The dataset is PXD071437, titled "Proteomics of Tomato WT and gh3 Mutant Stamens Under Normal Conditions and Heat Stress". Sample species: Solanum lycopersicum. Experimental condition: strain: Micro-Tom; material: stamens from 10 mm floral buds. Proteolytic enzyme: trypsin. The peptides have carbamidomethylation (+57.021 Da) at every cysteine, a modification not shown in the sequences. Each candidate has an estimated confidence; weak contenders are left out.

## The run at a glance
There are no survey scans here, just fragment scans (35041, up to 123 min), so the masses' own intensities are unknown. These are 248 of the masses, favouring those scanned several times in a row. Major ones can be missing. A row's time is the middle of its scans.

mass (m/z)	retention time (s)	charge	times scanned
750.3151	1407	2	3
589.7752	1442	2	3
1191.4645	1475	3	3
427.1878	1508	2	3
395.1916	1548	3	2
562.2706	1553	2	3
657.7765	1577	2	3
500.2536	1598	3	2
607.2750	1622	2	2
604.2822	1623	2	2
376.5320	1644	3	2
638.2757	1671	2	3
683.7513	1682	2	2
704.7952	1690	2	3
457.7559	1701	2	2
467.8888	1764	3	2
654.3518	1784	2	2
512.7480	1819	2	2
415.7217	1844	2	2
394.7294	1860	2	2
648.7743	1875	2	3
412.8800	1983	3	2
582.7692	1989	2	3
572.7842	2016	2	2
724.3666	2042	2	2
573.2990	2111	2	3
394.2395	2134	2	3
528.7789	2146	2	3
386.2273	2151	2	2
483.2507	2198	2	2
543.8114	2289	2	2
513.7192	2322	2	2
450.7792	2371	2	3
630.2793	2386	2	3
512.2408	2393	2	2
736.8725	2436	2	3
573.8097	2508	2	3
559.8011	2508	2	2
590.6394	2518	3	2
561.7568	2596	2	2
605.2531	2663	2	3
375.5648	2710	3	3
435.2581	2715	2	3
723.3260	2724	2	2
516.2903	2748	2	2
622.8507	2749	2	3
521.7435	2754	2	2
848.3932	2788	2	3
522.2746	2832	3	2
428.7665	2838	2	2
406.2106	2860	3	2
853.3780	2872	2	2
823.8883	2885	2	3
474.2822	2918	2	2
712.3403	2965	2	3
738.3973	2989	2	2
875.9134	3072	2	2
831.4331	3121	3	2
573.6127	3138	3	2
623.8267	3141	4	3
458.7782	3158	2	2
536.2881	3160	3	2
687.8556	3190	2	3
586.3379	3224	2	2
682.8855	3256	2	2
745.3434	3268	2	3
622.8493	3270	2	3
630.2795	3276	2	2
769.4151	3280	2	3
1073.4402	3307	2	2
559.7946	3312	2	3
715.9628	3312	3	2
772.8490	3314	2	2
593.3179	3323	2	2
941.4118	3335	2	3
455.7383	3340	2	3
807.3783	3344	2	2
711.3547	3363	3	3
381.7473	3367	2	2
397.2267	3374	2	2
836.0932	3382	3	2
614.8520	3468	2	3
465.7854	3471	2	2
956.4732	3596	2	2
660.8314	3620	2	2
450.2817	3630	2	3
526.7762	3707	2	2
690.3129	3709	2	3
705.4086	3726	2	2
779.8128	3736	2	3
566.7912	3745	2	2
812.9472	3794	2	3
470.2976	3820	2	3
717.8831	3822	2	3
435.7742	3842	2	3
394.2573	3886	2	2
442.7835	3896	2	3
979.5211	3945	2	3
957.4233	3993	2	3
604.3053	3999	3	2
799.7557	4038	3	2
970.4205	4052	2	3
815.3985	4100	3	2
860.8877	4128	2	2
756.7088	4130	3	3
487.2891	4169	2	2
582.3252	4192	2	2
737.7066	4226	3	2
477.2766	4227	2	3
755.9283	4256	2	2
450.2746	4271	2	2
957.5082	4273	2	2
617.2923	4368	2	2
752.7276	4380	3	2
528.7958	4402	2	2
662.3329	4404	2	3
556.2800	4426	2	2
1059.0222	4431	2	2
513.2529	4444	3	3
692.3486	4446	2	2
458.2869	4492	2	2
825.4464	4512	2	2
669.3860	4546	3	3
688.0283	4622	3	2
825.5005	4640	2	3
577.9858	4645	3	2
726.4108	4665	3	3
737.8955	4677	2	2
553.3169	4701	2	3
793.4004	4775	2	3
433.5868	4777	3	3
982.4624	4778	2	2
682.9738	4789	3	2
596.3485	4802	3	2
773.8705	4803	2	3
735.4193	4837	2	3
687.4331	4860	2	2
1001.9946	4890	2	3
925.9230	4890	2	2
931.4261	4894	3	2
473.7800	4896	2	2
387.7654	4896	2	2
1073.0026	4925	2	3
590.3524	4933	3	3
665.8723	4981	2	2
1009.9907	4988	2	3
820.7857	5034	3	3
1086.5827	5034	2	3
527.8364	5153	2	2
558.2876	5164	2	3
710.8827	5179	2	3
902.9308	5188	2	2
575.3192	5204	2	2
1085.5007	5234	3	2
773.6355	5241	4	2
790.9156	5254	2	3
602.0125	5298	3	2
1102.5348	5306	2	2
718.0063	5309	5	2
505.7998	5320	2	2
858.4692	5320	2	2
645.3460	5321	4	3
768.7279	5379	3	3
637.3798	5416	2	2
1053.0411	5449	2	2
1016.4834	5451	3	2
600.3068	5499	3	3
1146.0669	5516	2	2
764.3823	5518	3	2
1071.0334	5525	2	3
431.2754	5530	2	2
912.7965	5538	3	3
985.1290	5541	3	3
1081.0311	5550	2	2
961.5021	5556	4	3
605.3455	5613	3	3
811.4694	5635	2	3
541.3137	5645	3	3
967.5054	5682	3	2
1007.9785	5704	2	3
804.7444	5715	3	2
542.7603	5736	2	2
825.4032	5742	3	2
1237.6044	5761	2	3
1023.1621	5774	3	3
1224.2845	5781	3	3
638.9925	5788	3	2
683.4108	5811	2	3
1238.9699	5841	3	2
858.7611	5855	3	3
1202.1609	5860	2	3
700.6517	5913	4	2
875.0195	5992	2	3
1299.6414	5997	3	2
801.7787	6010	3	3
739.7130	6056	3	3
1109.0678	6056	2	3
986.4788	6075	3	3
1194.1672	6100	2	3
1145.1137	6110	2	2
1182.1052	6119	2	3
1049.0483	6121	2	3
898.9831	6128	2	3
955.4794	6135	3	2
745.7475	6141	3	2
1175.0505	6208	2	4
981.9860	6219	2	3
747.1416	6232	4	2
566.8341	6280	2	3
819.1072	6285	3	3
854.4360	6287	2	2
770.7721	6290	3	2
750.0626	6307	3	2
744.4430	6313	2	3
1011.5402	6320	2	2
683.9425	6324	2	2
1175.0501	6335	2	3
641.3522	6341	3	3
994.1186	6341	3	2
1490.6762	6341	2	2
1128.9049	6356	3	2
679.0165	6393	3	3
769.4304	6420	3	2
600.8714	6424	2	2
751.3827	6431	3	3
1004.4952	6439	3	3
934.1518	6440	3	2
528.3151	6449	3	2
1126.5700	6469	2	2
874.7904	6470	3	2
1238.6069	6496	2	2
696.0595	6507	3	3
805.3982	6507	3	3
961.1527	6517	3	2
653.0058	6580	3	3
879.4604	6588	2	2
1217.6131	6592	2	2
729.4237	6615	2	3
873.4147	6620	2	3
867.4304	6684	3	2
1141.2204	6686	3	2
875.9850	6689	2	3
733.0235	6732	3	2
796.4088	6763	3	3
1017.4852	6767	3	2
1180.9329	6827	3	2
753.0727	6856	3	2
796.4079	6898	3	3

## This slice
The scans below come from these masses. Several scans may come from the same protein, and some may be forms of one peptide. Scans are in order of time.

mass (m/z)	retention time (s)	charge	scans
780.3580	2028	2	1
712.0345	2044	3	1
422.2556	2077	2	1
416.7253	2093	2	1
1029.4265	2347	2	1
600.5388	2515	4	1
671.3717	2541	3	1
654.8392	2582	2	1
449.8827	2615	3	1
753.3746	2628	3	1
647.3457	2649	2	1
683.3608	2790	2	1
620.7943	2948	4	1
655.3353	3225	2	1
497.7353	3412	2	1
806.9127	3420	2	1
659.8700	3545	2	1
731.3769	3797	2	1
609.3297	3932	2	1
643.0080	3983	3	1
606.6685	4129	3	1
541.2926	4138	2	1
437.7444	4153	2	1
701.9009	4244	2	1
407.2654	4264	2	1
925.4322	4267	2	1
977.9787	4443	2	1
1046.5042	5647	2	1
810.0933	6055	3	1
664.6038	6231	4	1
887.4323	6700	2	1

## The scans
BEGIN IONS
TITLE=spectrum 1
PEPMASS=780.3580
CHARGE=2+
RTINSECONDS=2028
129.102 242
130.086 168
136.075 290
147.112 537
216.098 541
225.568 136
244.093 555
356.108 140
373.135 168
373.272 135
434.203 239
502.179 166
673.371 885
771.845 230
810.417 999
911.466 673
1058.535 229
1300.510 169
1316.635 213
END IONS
Candidates, best first: {"NEEEFTHGANNGLK": "high, 99%"}
What each peak is: 810.42 -> y8; 673.37 -> y7; 911.47 -> y9; 244.09 -> b2; 216.10 -> a2; 147.11 -> y1; 129.10 -> y1-H2O; 771.85 -> prec-NH3^2+; 1058.54 -> y10; 1316.64 -> y12; 1300.51 -> b12; 373.14 -> b3; 130.09 -> y1-NH3; 502.18 -> b4; 356.11 -> b3-NH3

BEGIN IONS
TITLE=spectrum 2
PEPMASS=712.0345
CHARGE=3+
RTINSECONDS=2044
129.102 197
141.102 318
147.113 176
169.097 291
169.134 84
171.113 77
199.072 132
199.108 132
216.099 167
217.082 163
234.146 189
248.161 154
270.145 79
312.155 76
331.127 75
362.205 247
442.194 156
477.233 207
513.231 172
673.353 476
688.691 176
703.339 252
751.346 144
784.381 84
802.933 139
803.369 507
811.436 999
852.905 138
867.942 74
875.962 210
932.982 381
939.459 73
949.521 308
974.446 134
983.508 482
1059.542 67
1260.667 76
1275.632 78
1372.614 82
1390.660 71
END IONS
Candidates, best first: {"APTNEPVSRPAAAAQPVDNTK": "fairly high, 90%"}
What each peak is: 811.44 -> y16^2+; 983.51 -> y19^2+; 673.35 -> y6; 932.98 -> y18^2+; 141.10 -> a2; 169.10 -> b2; 362.21 -> y3; 875.96 -> y17^2+; 477.23 -> y4; 129.10 -> y1-H2O; 147.11 -> y1; 513.23 -> b5; 216.10 -> int. TN; 442.19 -> int. PTNE; 248.16 -> y2; 802.93 -> y16-NH3^2+; 199.11 -> int. PT; 784.38 -> y7-NH3; 270.15 -> b3; 171.11 -> int. PT-CO; 312.16 -> int. PVD; 331.13 -> int. DNT

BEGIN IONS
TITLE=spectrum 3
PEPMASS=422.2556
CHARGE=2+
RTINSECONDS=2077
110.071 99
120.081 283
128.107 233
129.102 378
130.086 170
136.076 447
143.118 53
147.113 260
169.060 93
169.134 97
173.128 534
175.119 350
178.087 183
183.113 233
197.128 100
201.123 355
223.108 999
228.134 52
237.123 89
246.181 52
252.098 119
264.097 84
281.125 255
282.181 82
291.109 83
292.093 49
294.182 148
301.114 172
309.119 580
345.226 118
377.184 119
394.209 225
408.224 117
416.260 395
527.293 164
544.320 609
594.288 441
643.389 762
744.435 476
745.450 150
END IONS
Candidates, best first: {"VTVQAGIR": "high, 99%"}
What each peak is: 643.39 -> y6; 544.32 -> y5; 173.13 -> a2; 744.44 -> y7; 416.26 -> y4; 201.12 -> b2; 175.12 -> y1; 183.11 -> b2-H2O; 527.29 -> y5-NH3; 345.23 -> y3; 282.18 -> b3-H2O

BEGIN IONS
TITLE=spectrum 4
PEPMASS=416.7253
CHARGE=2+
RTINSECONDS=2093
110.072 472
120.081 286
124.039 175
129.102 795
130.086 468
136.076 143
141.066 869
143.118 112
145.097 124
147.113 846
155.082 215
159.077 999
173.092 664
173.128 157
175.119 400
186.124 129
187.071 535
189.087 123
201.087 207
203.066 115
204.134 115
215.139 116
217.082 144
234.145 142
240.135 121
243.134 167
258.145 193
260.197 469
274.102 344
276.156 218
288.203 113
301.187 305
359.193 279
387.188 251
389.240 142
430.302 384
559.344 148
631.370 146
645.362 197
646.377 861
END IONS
Candidates, best first: {"GESEGLLK": "high, 99%"}
What each peak is: 159.08 -> a2; 646.38 -> y6; 147.11 -> y1; 129.10 -> y1-H2O; 187.07 -> b2; 260.20 -> y2; 130.09 -> y1-NH3; 430.30 -> y4; 274.10 -> b3; 387.19 -> int. SEGL; 559.34 -> y5

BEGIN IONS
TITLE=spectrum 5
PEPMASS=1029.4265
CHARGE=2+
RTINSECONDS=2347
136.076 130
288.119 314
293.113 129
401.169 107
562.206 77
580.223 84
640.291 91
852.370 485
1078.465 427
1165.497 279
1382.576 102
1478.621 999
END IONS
Candidates, best first: {"TGEYEPSESPEPDSDYQK": "fairly high, 90%"}
What each peak is: 1478.62 -> y13; 852.37 -> y7; 1078.47 -> y9; 288.12 -> b3; 1165.50 -> y10; 136.08 -> Y immonium; 293.11 -> int. EY; 640.29 -> y5; 580.22 -> b5; 562.21 -> b5-H2O

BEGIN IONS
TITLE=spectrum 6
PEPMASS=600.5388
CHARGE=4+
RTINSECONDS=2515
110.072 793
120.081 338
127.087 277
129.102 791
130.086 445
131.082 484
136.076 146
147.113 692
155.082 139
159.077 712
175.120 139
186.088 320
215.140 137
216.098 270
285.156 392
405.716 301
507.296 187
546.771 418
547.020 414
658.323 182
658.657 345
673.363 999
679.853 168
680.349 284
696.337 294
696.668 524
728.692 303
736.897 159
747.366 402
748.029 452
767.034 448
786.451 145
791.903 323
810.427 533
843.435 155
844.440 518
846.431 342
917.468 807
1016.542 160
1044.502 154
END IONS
Compared with scan 1, the neutral mass is about 839.42 Da heavier. The peaks in common include scan 1's y1, y7 and y8.
Candidates, best first: {"TGGPNGSIRNEEEFTHGANNGLK": "fairly high, 90%"}
What each peak is: 673.36 -> y7; 110.07 -> H immonium; 129.10 -> y1-H2O; 159.08 -> b2; 147.11 -> y1; 810.43 -> y8; 696.67 -> y19^3+ isotope; 131.08 -> a2; 130.09 -> y1-NH3; 546.77 -> y20^4+; 547.02 -> y20^4+ isotope; 285.16 -> int. NGL; 658.66 -> y18^3+ isotope; 120.08 -> F immonium; 186.09 -> int. AN; 728.69 -> y20^3+; 405.72 -> y8^2+; 696.34 -> y19^3+; 127.09 -> int. GP-CO; 216.10 -> b3; 658.32 -> y18^3+; 155.08 -> int. GP

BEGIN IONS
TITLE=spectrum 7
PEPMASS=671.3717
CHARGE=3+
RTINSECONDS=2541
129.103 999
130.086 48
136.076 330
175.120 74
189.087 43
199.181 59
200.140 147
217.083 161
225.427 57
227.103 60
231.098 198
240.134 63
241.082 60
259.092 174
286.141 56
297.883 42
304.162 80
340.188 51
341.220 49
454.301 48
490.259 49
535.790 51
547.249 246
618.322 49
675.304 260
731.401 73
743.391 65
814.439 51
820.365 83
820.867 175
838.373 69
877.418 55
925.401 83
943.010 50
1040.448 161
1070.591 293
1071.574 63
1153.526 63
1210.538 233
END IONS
Candidates, best first: {"KAEVESVAKPEIIQTNQK": "fairly high, 90%"}
What each peak is: 129.10 -> y1-H2O; 1070.59 -> y9; 200.14 -> b2; 731.40 -> y6; 743.39 -> b7; 535.79 -> y9^2+; 814.44 -> b8; 618.32 -> y5; 490.26 -> y4; 130.09 -> y1-NH3

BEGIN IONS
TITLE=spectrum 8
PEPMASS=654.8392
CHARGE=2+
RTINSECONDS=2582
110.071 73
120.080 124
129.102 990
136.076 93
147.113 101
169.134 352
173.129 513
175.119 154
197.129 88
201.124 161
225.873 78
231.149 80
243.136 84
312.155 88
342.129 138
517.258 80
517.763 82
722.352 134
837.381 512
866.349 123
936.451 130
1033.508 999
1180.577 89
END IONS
Candidates, best first: {"KFPVDAYNQAR": "high, 99%"}
What each peak is: 1033.51 -> y9; 837.38 -> y7; 169.13 -> int. PV-CO; 175.12 -> y1; 722.35 -> y6; 936.45 -> y8; 120.08 -> F immonium; 136.08 -> Y immonium; 1180.58 -> y10; 312.16 -> int. PVD; 197.13 -> int. PV; 517.76 -> y9^2+ isotope; 517.26 -> y9^2+

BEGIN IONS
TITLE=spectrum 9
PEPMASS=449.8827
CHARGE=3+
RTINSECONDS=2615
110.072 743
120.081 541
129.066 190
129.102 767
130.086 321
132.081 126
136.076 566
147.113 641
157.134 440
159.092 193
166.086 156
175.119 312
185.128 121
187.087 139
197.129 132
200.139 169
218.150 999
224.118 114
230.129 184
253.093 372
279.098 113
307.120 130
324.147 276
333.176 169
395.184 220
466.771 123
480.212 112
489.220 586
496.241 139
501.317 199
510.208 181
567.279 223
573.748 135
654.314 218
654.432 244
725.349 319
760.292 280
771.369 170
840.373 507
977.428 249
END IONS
Candidates, best first: {"LAWHDAGTYDAK": "high, 99%"}
What each peak is: 218.15 -> y2; 129.10 -> y1-H2O; 110.07 -> H immonium; 147.11 -> y1; 489.22 -> y9^2+; 136.08 -> Y immonium; 840.37 -> y8; 157.13 -> a2; 253.09 -> int. HD; 130.09 -> y1-NH3; 725.35 -> y7; 324.15 -> int. WH; 977.43 -> y9; 395.18 -> int. AWH; 654.31 -> y6; 159.09 -> W immonium; 129.07 -> int. AG; 510.21 -> int. AWHD; 200.14 -> y2-H2O; 333.18 -> y3; 496.24 -> y4; 573.75 -> y10-NH3^2+; 185.13 -> b2; 279.10 -> int. YD; 480.21 -> y9-H2O^2+

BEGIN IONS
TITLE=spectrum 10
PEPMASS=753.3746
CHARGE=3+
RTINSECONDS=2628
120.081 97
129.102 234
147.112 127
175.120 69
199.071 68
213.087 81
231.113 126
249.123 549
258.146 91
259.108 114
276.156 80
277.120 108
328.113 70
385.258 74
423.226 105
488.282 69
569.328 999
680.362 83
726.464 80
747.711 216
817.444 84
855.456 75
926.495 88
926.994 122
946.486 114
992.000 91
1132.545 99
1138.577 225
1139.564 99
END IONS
Candidates, best first: {"EFESELKKEPDASAQPPVEK": "fairly high, 90%"}
What each peak is: 569.33 -> y5; 249.12 -> a2; 129.10 -> y1-H2O; 1138.58 -> y11; 747.71 -> prec-NH3^3+; 147.11 -> y1; 926.99 -> y17^2+; 259.11 -> b2-H2O; 277.12 -> b2; 423.23 -> int. PPVE; 120.08 -> F immonium; 992.00 -> b18^2+; 258.15 -> y2-H2O; 926.50 -> y9; 680.36 -> y6-NH3; 213.09 -> int. PD; 276.16 -> y2; 855.46 -> y8
Probable second peptide in the scan: ENEGEEETVAEIR (2+), giving 175.12 -> y1; 488.28 -> y4; 817.44 -> y7; 946.49 -> y8; 1132.55 -> y10

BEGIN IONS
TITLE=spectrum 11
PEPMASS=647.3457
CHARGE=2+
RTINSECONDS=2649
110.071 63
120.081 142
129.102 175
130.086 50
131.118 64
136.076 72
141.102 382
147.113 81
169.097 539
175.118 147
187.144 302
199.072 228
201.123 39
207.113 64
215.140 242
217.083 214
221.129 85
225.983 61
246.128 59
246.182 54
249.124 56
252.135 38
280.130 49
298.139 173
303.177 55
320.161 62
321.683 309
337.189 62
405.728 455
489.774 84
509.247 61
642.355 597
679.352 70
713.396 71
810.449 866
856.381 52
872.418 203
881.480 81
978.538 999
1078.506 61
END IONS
Candidates, best first: {"ESVPAPAPIEQR": "high, 99%"}
What each peak is: 978.54 -> y9; 810.45 -> y7; 642.36 -> y5; 169.10 -> int. PA; 405.73 -> y7^2+; 141.10 -> int. PA-CO; 199.07 -> b2-H2O; 217.08 -> b2; 298.14 -> b3-H2O; 175.12 -> y1; 489.77 -> y9^2+; 881.48 -> y8; 713.40 -> y6; 337.19 -> int. PAPA; 303.18 -> y2

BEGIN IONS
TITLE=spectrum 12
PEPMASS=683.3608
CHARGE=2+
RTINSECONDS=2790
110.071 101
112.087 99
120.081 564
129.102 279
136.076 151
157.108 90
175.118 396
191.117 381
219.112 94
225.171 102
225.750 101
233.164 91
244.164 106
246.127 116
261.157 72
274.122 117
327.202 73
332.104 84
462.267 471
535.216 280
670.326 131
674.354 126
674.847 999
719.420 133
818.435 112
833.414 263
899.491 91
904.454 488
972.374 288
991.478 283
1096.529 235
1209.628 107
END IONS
Candidates, best first: {"RLYINEDSISR": "high, 99%"}
What each peak is: 674.85 -> prec-NH3^2+; 904.45 -> b7; 462.27 -> y4; 175.12 -> y1; 991.48 -> b8; 1096.53 -> y9; 136.08 -> Y immonium; 674.35 -> prec-H2O^2+; 1209.63 -> y10; 112.09 -> R-NH3 immonium; 157.11 -> y1-H2O

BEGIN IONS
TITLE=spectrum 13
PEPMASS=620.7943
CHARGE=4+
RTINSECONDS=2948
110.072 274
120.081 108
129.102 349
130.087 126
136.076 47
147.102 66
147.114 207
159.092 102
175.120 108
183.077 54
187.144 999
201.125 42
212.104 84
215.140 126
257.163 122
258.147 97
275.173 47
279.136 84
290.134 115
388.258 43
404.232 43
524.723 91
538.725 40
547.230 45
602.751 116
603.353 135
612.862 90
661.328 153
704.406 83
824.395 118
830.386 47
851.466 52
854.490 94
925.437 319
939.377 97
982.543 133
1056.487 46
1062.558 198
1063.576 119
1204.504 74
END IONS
Candidates, best first: {"TLDTAHHDDFHQPNFTGASIQK": "fairly high, 90%"}
What each peak is: 187.14 -> a2; 129.10 -> y1-H2O; 110.07 -> H immonium; 147.11 -> y1; 1062.56 -> y10; 603.35 -> y6; 130.09 -> y1-NH3; 215.14 -> b2; 257.16 -> y2-H2O; 120.08 -> F immonium; 258.15 -> y2-NH3; 212.10 -> int. PN; 851.47 -> y8; 275.17 -> y2; 388.26 -> y3; 201.13 -> int. SI

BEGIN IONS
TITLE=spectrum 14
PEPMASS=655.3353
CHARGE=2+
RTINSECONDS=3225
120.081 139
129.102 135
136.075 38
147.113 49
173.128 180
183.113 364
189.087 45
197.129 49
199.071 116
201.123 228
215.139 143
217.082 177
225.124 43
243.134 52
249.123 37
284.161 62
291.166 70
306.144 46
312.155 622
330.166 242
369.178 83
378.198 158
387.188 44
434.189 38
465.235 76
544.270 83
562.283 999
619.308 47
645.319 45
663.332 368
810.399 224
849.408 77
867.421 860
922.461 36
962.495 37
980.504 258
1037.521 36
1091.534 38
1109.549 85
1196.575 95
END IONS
Candidates, best first: {"LSELGFTPSSGSK": "high, 99%"}
What each peak is: 562.28 -> y6; 867.42 -> y9; 312.16 -> b3-H2O; 663.33 -> y7; 183.11 -> b2-H2O; 980.50 -> y10; 330.17 -> b3; 201.12 -> b2; 810.40 -> y8; 173.13 -> a2; 217.08 -> int. SE; 378.20 -> y4; 215.14 -> int. EL-CO; 120.08 -> F immonium; 129.10 -> y1-H2O; 199.07 -> int. SE-H2O; 1196.58 -> y12; 1109.55 -> y11; 544.27 -> y6-H2O; 849.41 -> y9-H2O; 465.24 -> y5; 291.17 -> y3; 243.13 -> int. EL; 147.11 -> y1; 306.14 -> int. GFT; 645.32 -> y7-H2O; 189.09 -> int. SE-CO; 387.19 -> int. SELG; 225.12 -> int. EL-H2O; 1091.53 -> y11-H2O; 249.12 -> int. FT; 962.50 -> y10-H2O

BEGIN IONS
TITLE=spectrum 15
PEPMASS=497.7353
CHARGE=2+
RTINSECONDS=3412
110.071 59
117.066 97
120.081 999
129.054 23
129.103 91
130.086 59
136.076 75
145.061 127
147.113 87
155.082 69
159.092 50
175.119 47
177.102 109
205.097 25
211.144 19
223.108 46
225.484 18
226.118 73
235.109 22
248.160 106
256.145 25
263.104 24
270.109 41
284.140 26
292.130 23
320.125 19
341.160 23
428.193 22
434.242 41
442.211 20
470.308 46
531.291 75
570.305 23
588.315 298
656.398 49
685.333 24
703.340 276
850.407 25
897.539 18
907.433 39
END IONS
Candidates, best first: {"SGFDGPWTK": "high, 99%"}
What each peak is: 120.08 -> F immonium; 588.32 -> y5; 703.34 -> y6; 145.06 -> b2; 177.10 -> int. GF-CO; 248.16 -> y2; 117.07 -> a2; 129.10 -> y1-H2O; 147.11 -> y1; 531.29 -> y4; 155.08 -> int. GP; 130.09 -> y1-NH3; 159.09 -> W immonium; 434.24 -> y3; 270.11 -> int. DGP; 907.43 -> y8; 284.14 -> int. PW; 205.10 -> int. GF; 256.15 -> int. PW-CO; 850.41 -> y7; 685.33 -> y6-H2O; 263.10 -> int. FD; 341.16 -> int. GPW; 292.13 -> b3; 570.31 -> y5-H2O; 235.11 -> int. FD-CO; 442.21 -> int. GPWT; 320.13 -> int. GFD

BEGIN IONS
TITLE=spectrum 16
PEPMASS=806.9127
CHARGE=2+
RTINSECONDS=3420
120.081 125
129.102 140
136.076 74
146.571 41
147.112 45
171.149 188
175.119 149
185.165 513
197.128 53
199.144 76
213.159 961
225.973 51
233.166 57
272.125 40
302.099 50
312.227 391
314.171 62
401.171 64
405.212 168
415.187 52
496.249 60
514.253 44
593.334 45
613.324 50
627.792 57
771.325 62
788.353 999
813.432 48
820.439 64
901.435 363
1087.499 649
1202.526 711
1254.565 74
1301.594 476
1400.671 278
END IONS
Candidates, best first: {"IVVVDGELPNGDTER": "high, 99%"}
What each peak is: 788.35 -> y7; 213.16 -> b2; 1202.53 -> y11; 1087.50 -> y10; 185.17 -> a2; 1301.59 -> y12; 312.23 -> b3; 901.44 -> y8; 1400.67 -> y13; 171.15 -> int. VV-CO; 405.21 -> y3; 175.12 -> y1; 199.14 -> int. VV; 771.33 -> y7-NH3; 314.17 -> int. VVD; 302.10 -> int. DGE; 272.13 -> int. VDG

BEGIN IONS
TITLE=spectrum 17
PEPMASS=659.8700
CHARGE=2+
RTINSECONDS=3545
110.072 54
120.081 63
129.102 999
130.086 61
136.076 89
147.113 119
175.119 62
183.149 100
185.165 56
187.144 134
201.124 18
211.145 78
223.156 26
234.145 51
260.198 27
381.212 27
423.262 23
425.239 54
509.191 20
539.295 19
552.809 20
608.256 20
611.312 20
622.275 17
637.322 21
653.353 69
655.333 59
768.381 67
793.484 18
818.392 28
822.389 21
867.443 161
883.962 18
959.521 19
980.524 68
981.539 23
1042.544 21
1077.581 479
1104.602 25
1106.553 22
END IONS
Candidates, best first: {"[+42.0106]-AKPIVDTEYIK": "fairly high, 90%"}
What each peak is: 129.10 -> y1-H2O; 1077.58 -> y9; 867.44 -> y7; 147.11 -> y1; 136.08 -> Y immonium; 653.35 -> y5; 980.52 -> y8; 768.38 -> y6; 130.09 -> y1-NH3; 655.33 -> int. PIVDTE; 425.24 -> int. PIVD; 260.20 -> y2; 423.26 -> y3; 509.19 -> int. DTEY; 539.30 -> y9^2+

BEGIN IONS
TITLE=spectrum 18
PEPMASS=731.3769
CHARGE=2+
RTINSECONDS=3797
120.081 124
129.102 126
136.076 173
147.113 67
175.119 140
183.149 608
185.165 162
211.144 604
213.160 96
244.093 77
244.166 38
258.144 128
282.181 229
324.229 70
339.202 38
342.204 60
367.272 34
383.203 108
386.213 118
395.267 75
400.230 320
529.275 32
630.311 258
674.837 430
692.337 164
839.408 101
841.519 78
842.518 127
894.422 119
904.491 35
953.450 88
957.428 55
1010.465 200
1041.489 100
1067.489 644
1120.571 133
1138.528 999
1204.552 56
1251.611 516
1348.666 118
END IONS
Candidates, best first: {"IPLAGGNFYEPQR": "high, 99%"}
What each peak is: 1138.53 -> y10; 1067.49 -> y9; 183.15 -> a2; 211.14 -> b2; 1251.61 -> y11; 674.84 -> y12^2+; 400.23 -> y3; 282.18 -> int. PLA; 1010.47 -> y8; 136.08 -> Y immonium; 692.34 -> y5; 175.12 -> y1; 120.08 -> F immonium; 1348.67 -> y12; 383.20 -> y3-NH3; 839.41 -> y6; 953.45 -> y7; 395.27 -> b4; 324.23 -> b3; 339.20 -> int. PLAG; 367.27 -> a4; 529.28 -> y4
Probable second peptide in the scan: SGIYFYTPEQEK (2+), giving 147.11 -> y1; 258.14 -> b3; 630.31 -> y5; 894.42 -> y7; 1041.49 -> y8; 1204.55 -> y9

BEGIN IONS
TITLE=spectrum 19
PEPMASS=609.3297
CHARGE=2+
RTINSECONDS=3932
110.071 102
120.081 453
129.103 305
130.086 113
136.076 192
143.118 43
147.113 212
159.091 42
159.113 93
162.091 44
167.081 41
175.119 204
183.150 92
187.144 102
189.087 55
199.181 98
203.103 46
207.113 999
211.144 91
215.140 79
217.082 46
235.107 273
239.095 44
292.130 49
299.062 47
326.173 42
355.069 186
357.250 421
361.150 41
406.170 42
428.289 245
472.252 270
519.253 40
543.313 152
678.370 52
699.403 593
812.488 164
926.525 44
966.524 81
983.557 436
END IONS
Candidates, best first: {"SFGNLGVDAPIK": "high, 99%"}
What each peak is: 207.11 -> a2; 699.40 -> y7; 120.08 -> F immonium; 983.56 -> y10; 357.25 -> y3; 129.10 -> y1-H2O; 235.11 -> b2; 428.29 -> y4; 147.11 -> y1; 812.49 -> y8; 543.31 -> y5; 130.09 -> y1-NH3; 183.15 -> int. PI-CO; 211.14 -> int. PI; 966.52 -> y10-NH3; 292.13 -> b3; 926.53 -> y9; 406.17 -> b4; 519.25 -> b5

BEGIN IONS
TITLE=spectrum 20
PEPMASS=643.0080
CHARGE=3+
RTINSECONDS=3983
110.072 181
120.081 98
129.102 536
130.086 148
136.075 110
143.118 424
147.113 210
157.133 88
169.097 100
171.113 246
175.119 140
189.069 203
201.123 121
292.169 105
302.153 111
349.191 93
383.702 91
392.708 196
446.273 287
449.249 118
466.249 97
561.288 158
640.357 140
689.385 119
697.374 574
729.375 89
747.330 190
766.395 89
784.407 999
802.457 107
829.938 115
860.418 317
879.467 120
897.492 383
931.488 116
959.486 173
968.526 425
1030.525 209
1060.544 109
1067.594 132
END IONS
Candidates, best first: {"MGLSDKDIVALSGGHTLGR": "high, 99%"}
What each peak is: 784.41 -> y8; 697.37 -> y7; 968.53 -> y10; 143.12 -> int. GL-CO; 897.49 -> y9; 860.42 -> b8; 446.27 -> y4; 171.11 -> int. GL; 1030.53 -> b10; 189.07 -> b2; 392.71 -> y8^2+; 747.33 -> b7; 110.07 -> H immonium; 959.49 -> b9; 640.36 -> y6; 175.12 -> y1; 1067.59 -> y11; 201.12 -> int. LS; 449.25 -> y9^2+; 931.49 -> a9; 302.15 -> b3; 292.17 -> y5^2+; 349.19 -> y7^2+; 383.70 -> y8-H2O^2+; 766.40 -> y8-H2O

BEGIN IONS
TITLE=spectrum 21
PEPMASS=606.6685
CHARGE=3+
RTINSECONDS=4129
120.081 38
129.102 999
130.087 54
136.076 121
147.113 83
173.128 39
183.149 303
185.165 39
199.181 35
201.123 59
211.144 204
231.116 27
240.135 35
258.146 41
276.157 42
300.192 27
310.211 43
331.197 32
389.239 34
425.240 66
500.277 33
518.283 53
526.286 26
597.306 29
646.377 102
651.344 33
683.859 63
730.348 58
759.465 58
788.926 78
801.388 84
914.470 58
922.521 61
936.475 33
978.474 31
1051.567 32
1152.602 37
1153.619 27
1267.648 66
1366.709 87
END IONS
Compared with scan 17, the neutral mass is about 499.26 Da heavier. Recurring here: scan 17's y1. Moved by the same mass, divided by the ion's charge: that scan's y2 to 759.47 (y6 here), y3 to 922.52 (y7 here), y6 to 1267.65 (y10 here), y7 to 1366.71 (y11 here), y9^2+ to 788.93 (y13^2+ here).
Candidates, best first: {"[+42.0106]-AKPIVDTEYIKEIEK": "high, 99%"}
What each peak is: 129.10 -> y1-H2O; 136.08 -> Y immonium; 646.38 -> y5; 1366.71 -> y11; 147.11 -> y1; 788.93 -> y13^2+; 1267.65 -> y10; 425.24 -> int. PIVD; 683.86 -> y11^2+; 922.52 -> y7; 759.47 -> y6; 130.09 -> y1-NH3; 518.28 -> y4; 310.21 -> int. PIV; 276.16 -> y2; 258.15 -> y2-H2O; 389.24 -> y3; 1051.57 -> y8; 526.29 -> y8^2+
Probable second peptide in the scan: SLVLAYASYAR (2+), giving 201.12 -> b2; 300.19 -> b3; 730.35 -> y6; 801.39 -> y7; 914.47 -> y8

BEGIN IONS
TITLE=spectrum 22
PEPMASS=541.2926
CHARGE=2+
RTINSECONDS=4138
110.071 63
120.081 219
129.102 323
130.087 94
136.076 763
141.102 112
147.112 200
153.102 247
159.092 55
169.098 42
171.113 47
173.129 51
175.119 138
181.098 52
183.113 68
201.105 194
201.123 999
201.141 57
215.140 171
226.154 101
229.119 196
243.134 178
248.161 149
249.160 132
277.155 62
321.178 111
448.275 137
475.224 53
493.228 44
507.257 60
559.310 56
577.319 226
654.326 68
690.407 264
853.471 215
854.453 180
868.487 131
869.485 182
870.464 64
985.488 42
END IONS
Candidates, best first: {"DLYLESLTK": "high, 99%"}
What each peak is: 201.12 -> a2; 136.08 -> Y immonium; 129.10 -> y1-H2O; 690.41 -> y6; 577.32 -> y5; 853.47 -> y7; 147.11 -> y1; 229.12 -> b2; 243.13 -> int. LE; 215.14 -> int. LT; 248.16 -> y2; 448.28 -> y4; 249.16 -> int. LY-CO; 130.09 -> y1-NH3; 277.16 -> int. LY; 559.31 -> y5-H2O; 493.23 -> int. YLES

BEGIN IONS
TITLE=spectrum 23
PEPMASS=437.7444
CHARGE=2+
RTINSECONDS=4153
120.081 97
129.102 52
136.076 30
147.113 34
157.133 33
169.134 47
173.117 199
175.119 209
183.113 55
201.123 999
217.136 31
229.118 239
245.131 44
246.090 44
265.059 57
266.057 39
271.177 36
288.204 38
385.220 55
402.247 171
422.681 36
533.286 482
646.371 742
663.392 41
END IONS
Candidates, best first: {"DLLMNLR": "high, 99%"}
What each peak is: 201.12 -> a2; 646.37 -> y5; 533.29 -> y4; 229.12 -> b2; 175.12 -> y1; 402.25 -> y3; 385.22 -> y3-NH3; 246.09 -> int. MN; 245.13 -> int. LM; 288.20 -> y2; 271.18 -> y2-NH3; 217.14 -> int. LM-CO

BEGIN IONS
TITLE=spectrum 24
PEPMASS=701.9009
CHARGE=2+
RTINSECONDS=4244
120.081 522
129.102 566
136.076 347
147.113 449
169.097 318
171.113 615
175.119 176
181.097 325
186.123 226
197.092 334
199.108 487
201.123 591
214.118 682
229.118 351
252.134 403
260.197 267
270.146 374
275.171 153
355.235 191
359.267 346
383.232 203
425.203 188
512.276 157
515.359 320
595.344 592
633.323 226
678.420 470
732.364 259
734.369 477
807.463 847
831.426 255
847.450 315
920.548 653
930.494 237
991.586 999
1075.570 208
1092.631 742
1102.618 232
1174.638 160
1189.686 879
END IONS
Candidates, best first: unassigned

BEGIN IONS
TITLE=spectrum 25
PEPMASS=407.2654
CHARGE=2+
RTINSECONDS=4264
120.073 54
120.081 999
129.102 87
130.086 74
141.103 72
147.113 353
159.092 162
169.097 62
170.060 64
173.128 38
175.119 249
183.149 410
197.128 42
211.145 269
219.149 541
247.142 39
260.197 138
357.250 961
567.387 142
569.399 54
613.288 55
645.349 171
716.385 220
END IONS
Candidates, best first: {"VFPIPLK": "low, 50%"}
What each peak is: 120.08 -> F immonium; 357.25 -> y3; 219.15 -> a2; 183.15 -> int. PI-CO; 147.11 -> y1; 211.15 -> int. PI; 567.39 -> y5; 260.20 -> y2; 129.10 -> y1-H2O; 130.09 -> y1-NH3; 247.14 -> b2

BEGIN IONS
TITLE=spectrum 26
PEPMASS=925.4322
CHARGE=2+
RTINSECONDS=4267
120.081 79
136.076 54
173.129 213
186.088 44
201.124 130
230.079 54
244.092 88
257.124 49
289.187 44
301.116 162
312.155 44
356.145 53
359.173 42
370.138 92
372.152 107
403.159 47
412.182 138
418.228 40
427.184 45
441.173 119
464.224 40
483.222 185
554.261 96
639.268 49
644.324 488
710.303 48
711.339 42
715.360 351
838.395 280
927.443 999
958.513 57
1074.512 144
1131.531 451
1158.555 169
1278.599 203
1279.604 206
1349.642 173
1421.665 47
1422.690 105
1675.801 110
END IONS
Candidates, best first: {"SIDGGAAFGFPDAPEEAAK": "high, 99%"}
What each peak is: 927.44 -> y9; 644.32 -> y6; 1131.53 -> y11; 715.36 -> y7; 173.13 -> a2; 1279.60 -> y12 isotope; 1278.60 -> y12; 483.22 -> b6-H2O; 1349.64 -> y13; 301.12 -> int. DGGA; 1074.51 -> y10; 412.18 -> b5-H2O; 201.12 -> b2; 554.26 -> b7-H2O; 120.08 -> F immonium; 230.08 -> int. DGG; 356.15 -> int. PEE; 257.12 -> int. GGAA; 427.18 -> int. APEE; 186.09 -> int. GGA; 289.19 -> y3; 418.23 -> y4; 464.22 -> y9^2+

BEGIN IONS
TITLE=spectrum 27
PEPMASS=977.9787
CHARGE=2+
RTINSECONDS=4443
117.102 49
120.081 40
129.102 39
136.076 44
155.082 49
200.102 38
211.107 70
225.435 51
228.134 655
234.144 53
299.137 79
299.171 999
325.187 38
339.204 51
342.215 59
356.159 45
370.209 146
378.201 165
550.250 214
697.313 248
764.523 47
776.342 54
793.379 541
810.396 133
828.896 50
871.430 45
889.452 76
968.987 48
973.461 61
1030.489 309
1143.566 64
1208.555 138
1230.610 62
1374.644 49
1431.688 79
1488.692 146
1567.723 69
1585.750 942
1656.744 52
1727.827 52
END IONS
Candidates, best first: {"VQAAPGGGSSLGYLFGDGSSK": "high, 99%"}
What each peak is: 299.17 -> b3; 1585.75 -> y17; 228.13 -> b2; 793.38 -> y17^2+; 1030.49 -> y10; 697.31 -> y7; 550.25 -> y6; 378.20 -> y4; 370.21 -> b4; 1488.69 -> y16; 810.40 -> y8; 1431.69 -> y15; 211.11 -> b2-NH3; 1567.72 -> y17-H2O; 1143.57 -> y11; 1230.61 -> y12; 973.46 -> y9; 342.22 -> a4; 234.14 -> y2; 1727.83 -> y19; 828.90 -> y18^2+; 1374.64 -> y14; 155.08 -> int. PG; 968.99 -> prec-H2O^2+; 356.16 -> int. PGGGS; 136.08 -> Y immonium; 120.08 -> F immonium; 129.10 -> y1-H2O; 200.10 -> int. QA

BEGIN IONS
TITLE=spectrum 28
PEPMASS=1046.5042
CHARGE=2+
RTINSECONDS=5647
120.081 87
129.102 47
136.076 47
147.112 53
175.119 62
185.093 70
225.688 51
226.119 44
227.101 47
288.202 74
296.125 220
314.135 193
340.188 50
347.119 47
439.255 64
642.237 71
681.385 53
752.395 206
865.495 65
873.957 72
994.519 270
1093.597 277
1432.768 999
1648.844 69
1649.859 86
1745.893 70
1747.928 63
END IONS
Candidates, best first: {"DSGSPSEPEIVELSFTELR": "fairly high, 90%"}
What each peak is: 1432.77 -> y12; 1093.60 -> y9; 994.52 -> y8; 296.13 -> int. PSE-H2O; 752.40 -> y6; 314.14 -> int. PSE; 120.08 -> F immonium; 1649.86 -> y14 isotope; 288.20 -> y2; 642.24 -> b7-H2O; 1745.89 -> y15; 185.09 -> int. SP; 1648.84 -> y14; 439.26 -> int. PEIV; 175.12 -> y1; 681.39 -> int. PEIVEL; 340.19 -> int. PEI; 227.10 -> int. EP; 347.12 -> b4

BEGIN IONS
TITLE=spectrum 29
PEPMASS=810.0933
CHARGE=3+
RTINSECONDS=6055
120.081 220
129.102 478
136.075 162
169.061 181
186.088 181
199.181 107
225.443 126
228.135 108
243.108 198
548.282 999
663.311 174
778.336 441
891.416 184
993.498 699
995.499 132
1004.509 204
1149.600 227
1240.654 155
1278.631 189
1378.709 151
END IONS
Candidates, best first: {"GESEGLLKLPTDIALLDDPEFR": "fairly high, 90%"}
What each peak is: 548.28 -> y4; 778.34 -> y6; 120.08 -> F immonium; 1004.51 -> y8; 891.42 -> y7; 169.06 -> b2-H2O; 663.31 -> y5; 1240.65 -> b12

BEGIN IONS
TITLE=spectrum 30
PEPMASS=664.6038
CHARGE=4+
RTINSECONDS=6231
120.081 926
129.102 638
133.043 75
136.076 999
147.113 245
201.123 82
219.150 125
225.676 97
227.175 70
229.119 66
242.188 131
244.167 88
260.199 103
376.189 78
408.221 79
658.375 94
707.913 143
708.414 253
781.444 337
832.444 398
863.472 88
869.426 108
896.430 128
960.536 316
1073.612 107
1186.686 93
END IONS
Candidates, best first: {"EPLKFDNSYFVELLKGESEGLLK": "fairly high, 90%"}
What each peak is: 136.08 -> Y immonium; 120.08 -> F immonium; 129.10 -> y1-H2O; 832.44 -> y8; 781.44 -> y14^2+; 960.54 -> y9; 147.11 -> y1; 707.91 -> y13^2+; 242.19 -> y2-H2O; 1073.61 -> y10; 260.20 -> y2; 658.38 -> y12^2+; 1186.69 -> y11; 201.12 -> int. VE-CO; 376.19 -> int. FVE; 227.18 -> int. LL; 229.12 -> int. VE

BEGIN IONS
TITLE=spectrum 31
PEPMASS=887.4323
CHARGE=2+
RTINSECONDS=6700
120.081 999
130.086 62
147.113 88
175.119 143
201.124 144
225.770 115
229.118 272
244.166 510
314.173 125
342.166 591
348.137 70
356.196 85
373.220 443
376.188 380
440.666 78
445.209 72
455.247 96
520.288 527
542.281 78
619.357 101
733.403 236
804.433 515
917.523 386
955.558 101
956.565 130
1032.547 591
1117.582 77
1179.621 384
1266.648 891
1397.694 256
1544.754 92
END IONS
Candidates, best first: {"IDFMSFDLANVFPTR with an M+1 precursor": "fairly high, 90%"}
What each peak is: 120.08 -> F immonium; 1266.65 -> y11; 1032.55 -> y9; 520.29 -> y4; 804.43 -> y7; 373.22 -> y3; 917.52 -> y8; 1179.62 -> y10; 376.19 -> b3; 229.12 -> b2; 1397.69 -> y12; 733.40 -> y6; 201.12 -> a2; 175.12 -> y1; 619.36 -> y5; 1544.75 -> y13; 356.20 -> y3-NH3

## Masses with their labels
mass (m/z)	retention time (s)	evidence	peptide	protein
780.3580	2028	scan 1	NEEEFTHGANNGLK	Plant heme peroxidase family profile domain-containing protein (A0A3Q7EU63)
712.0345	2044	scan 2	APTNEPVSRPAAAAQPVDNTK	Protein SPIRAL1-like 3 (A0A3Q7FB09)
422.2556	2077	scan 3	VTVQAGIR	gldh
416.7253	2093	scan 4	GESEGLLK	Plant heme peroxidase family profile domain-containing protein (A0A3Q7EU63)
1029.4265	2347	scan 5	TGEYEPSESPEPDSDYQK	TPLD
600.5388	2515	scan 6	TGGPNGSIRNEEEFTHGANNGLK	Plant heme peroxidase family profile domain-containing protein (A0A3Q7EU63)
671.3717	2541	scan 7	KAEVESVAKPEIIQTNQK	Anaphase-promoting complex subunit 4 WD40 domain-containing protein (A0A3Q7EL62)
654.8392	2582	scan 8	KFPVDAYNQAR	gldh
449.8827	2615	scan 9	LAWHDAGTYDAK	Plant heme peroxidase family profile domain-containing protein (A0A3Q7EU63)
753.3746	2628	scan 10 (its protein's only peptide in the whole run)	EFESELKKEPDASAQPPVEK	Sec-independent protein translocase protein TATA, chloroplastic (A0A3Q7EM50) (rests on one peptide)
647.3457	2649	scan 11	ESVPAPAPIEQR	gldh
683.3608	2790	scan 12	RLYINEDSISR	Anthocyanin acyltransferase (A0A3Q7JCY9)
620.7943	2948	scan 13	TLDTAHHDDFHQPNFTGASIQK	TPLD
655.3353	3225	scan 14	LSELGFTPSSGSK	Plant heme peroxidase family profile domain-containing protein (A0A3Q7EU63)
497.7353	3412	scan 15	SGFDGPWTK	Plant heme peroxidase family profile domain-containing protein (A0A3Q7EU63)
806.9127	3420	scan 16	IVVVDGELPNGDTER	TPLD
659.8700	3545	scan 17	[+42.0106]-AKPIVDTEYIK	Plant heme peroxidase family profile domain-containing protein (A0A3Q7EU63)
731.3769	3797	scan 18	IPLAGGNFYEPQR	TPLD
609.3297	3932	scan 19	SFGNLGVDAPIK	Anthocyanin acyltransferase (A0A3Q7JCY9)
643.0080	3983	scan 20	MGLSDKDIVALSGGHTLGR	Plant heme peroxidase family profile domain-containing protein (A0A3Q7EU63)
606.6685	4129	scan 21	[+42.0106]-AKPIVDTEYIKEIEK	Plant heme peroxidase family profile domain-containing protein (A0A3Q7EU63)
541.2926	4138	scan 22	DLYLESLTK	gldh
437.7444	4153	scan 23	DLLMNLR	TPLD
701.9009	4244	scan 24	unknown	-
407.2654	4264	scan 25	VFPIPLK (uncertain)	Anaphase-promoting complex subunit 4 WD40 domain-containing protein (A0A3Q7EL62), if the peptide is right
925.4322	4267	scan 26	SIDGGAAFGFPDAPEEAAK	TPLD
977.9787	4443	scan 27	VQAAPGGGSSLGYLFGDGSSK	Protein SPIRAL1-like 3 (A0A3Q7FB09)
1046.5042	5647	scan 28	DSGSPSEPEIVELSFTELR	gldh
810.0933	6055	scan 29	GESEGLLKLPTDIALLDDPEFR	Plant heme peroxidase family profile domain-containing protein (A0A3Q7EU63)
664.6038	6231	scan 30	EPLKFDNSYFVELLKGESEGLLK	Plant heme peroxidase family profile domain-containing protein (A0A3Q7EU63)
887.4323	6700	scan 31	IDFMSFDLANVFPTR with an M+1 precursor	Anthocyanin acyltransferase (A0A3Q7JCY9)

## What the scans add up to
- Scans 1, 4, 6, 9, 14, 15, 17, 20, 21, 29 and 30: 11 peptides of Plant heme peroxidase family profile domain-containing protein (LOC101264261, A0A3Q7EU63). These scans cover residues 2-16, 37-48, 51-73, 146-164, 170-215 and 239-251 of its 287 residues.
- Scans 2 and 27: 2 peptides of Protein SPIRAL1-like 3 (LOC101256145, A0A3Q7FB09). These scans cover residues 36-56 and 90-110 of its 110 residues.
- Scans 3, 8, 11, 22 and 28: 5 peptides of L-galactono-1,4-lactone dehydrogenase (gldh, Q8LP11). These scans cover residues 171-178, 345-353, 356-374, 455-466 and 554-564 of its 588 residues.
- Scans 5, 13, 16, 18, 23 and 26: 6 peptides of Phospholipase D (TPLD, Q9FR61). These scans cover residues 196-208, 333-347, 374-395, 432-438, 466-484 and 629-646 of its 807 residues.
- Scans 12, 19 and 31: 3 peptides of Anthocyanin acyltransferase (LOC101247305, A0A3Q7JCY9). These scans cover residues 194-208, 232-242 and 305-316 of its 448 residues.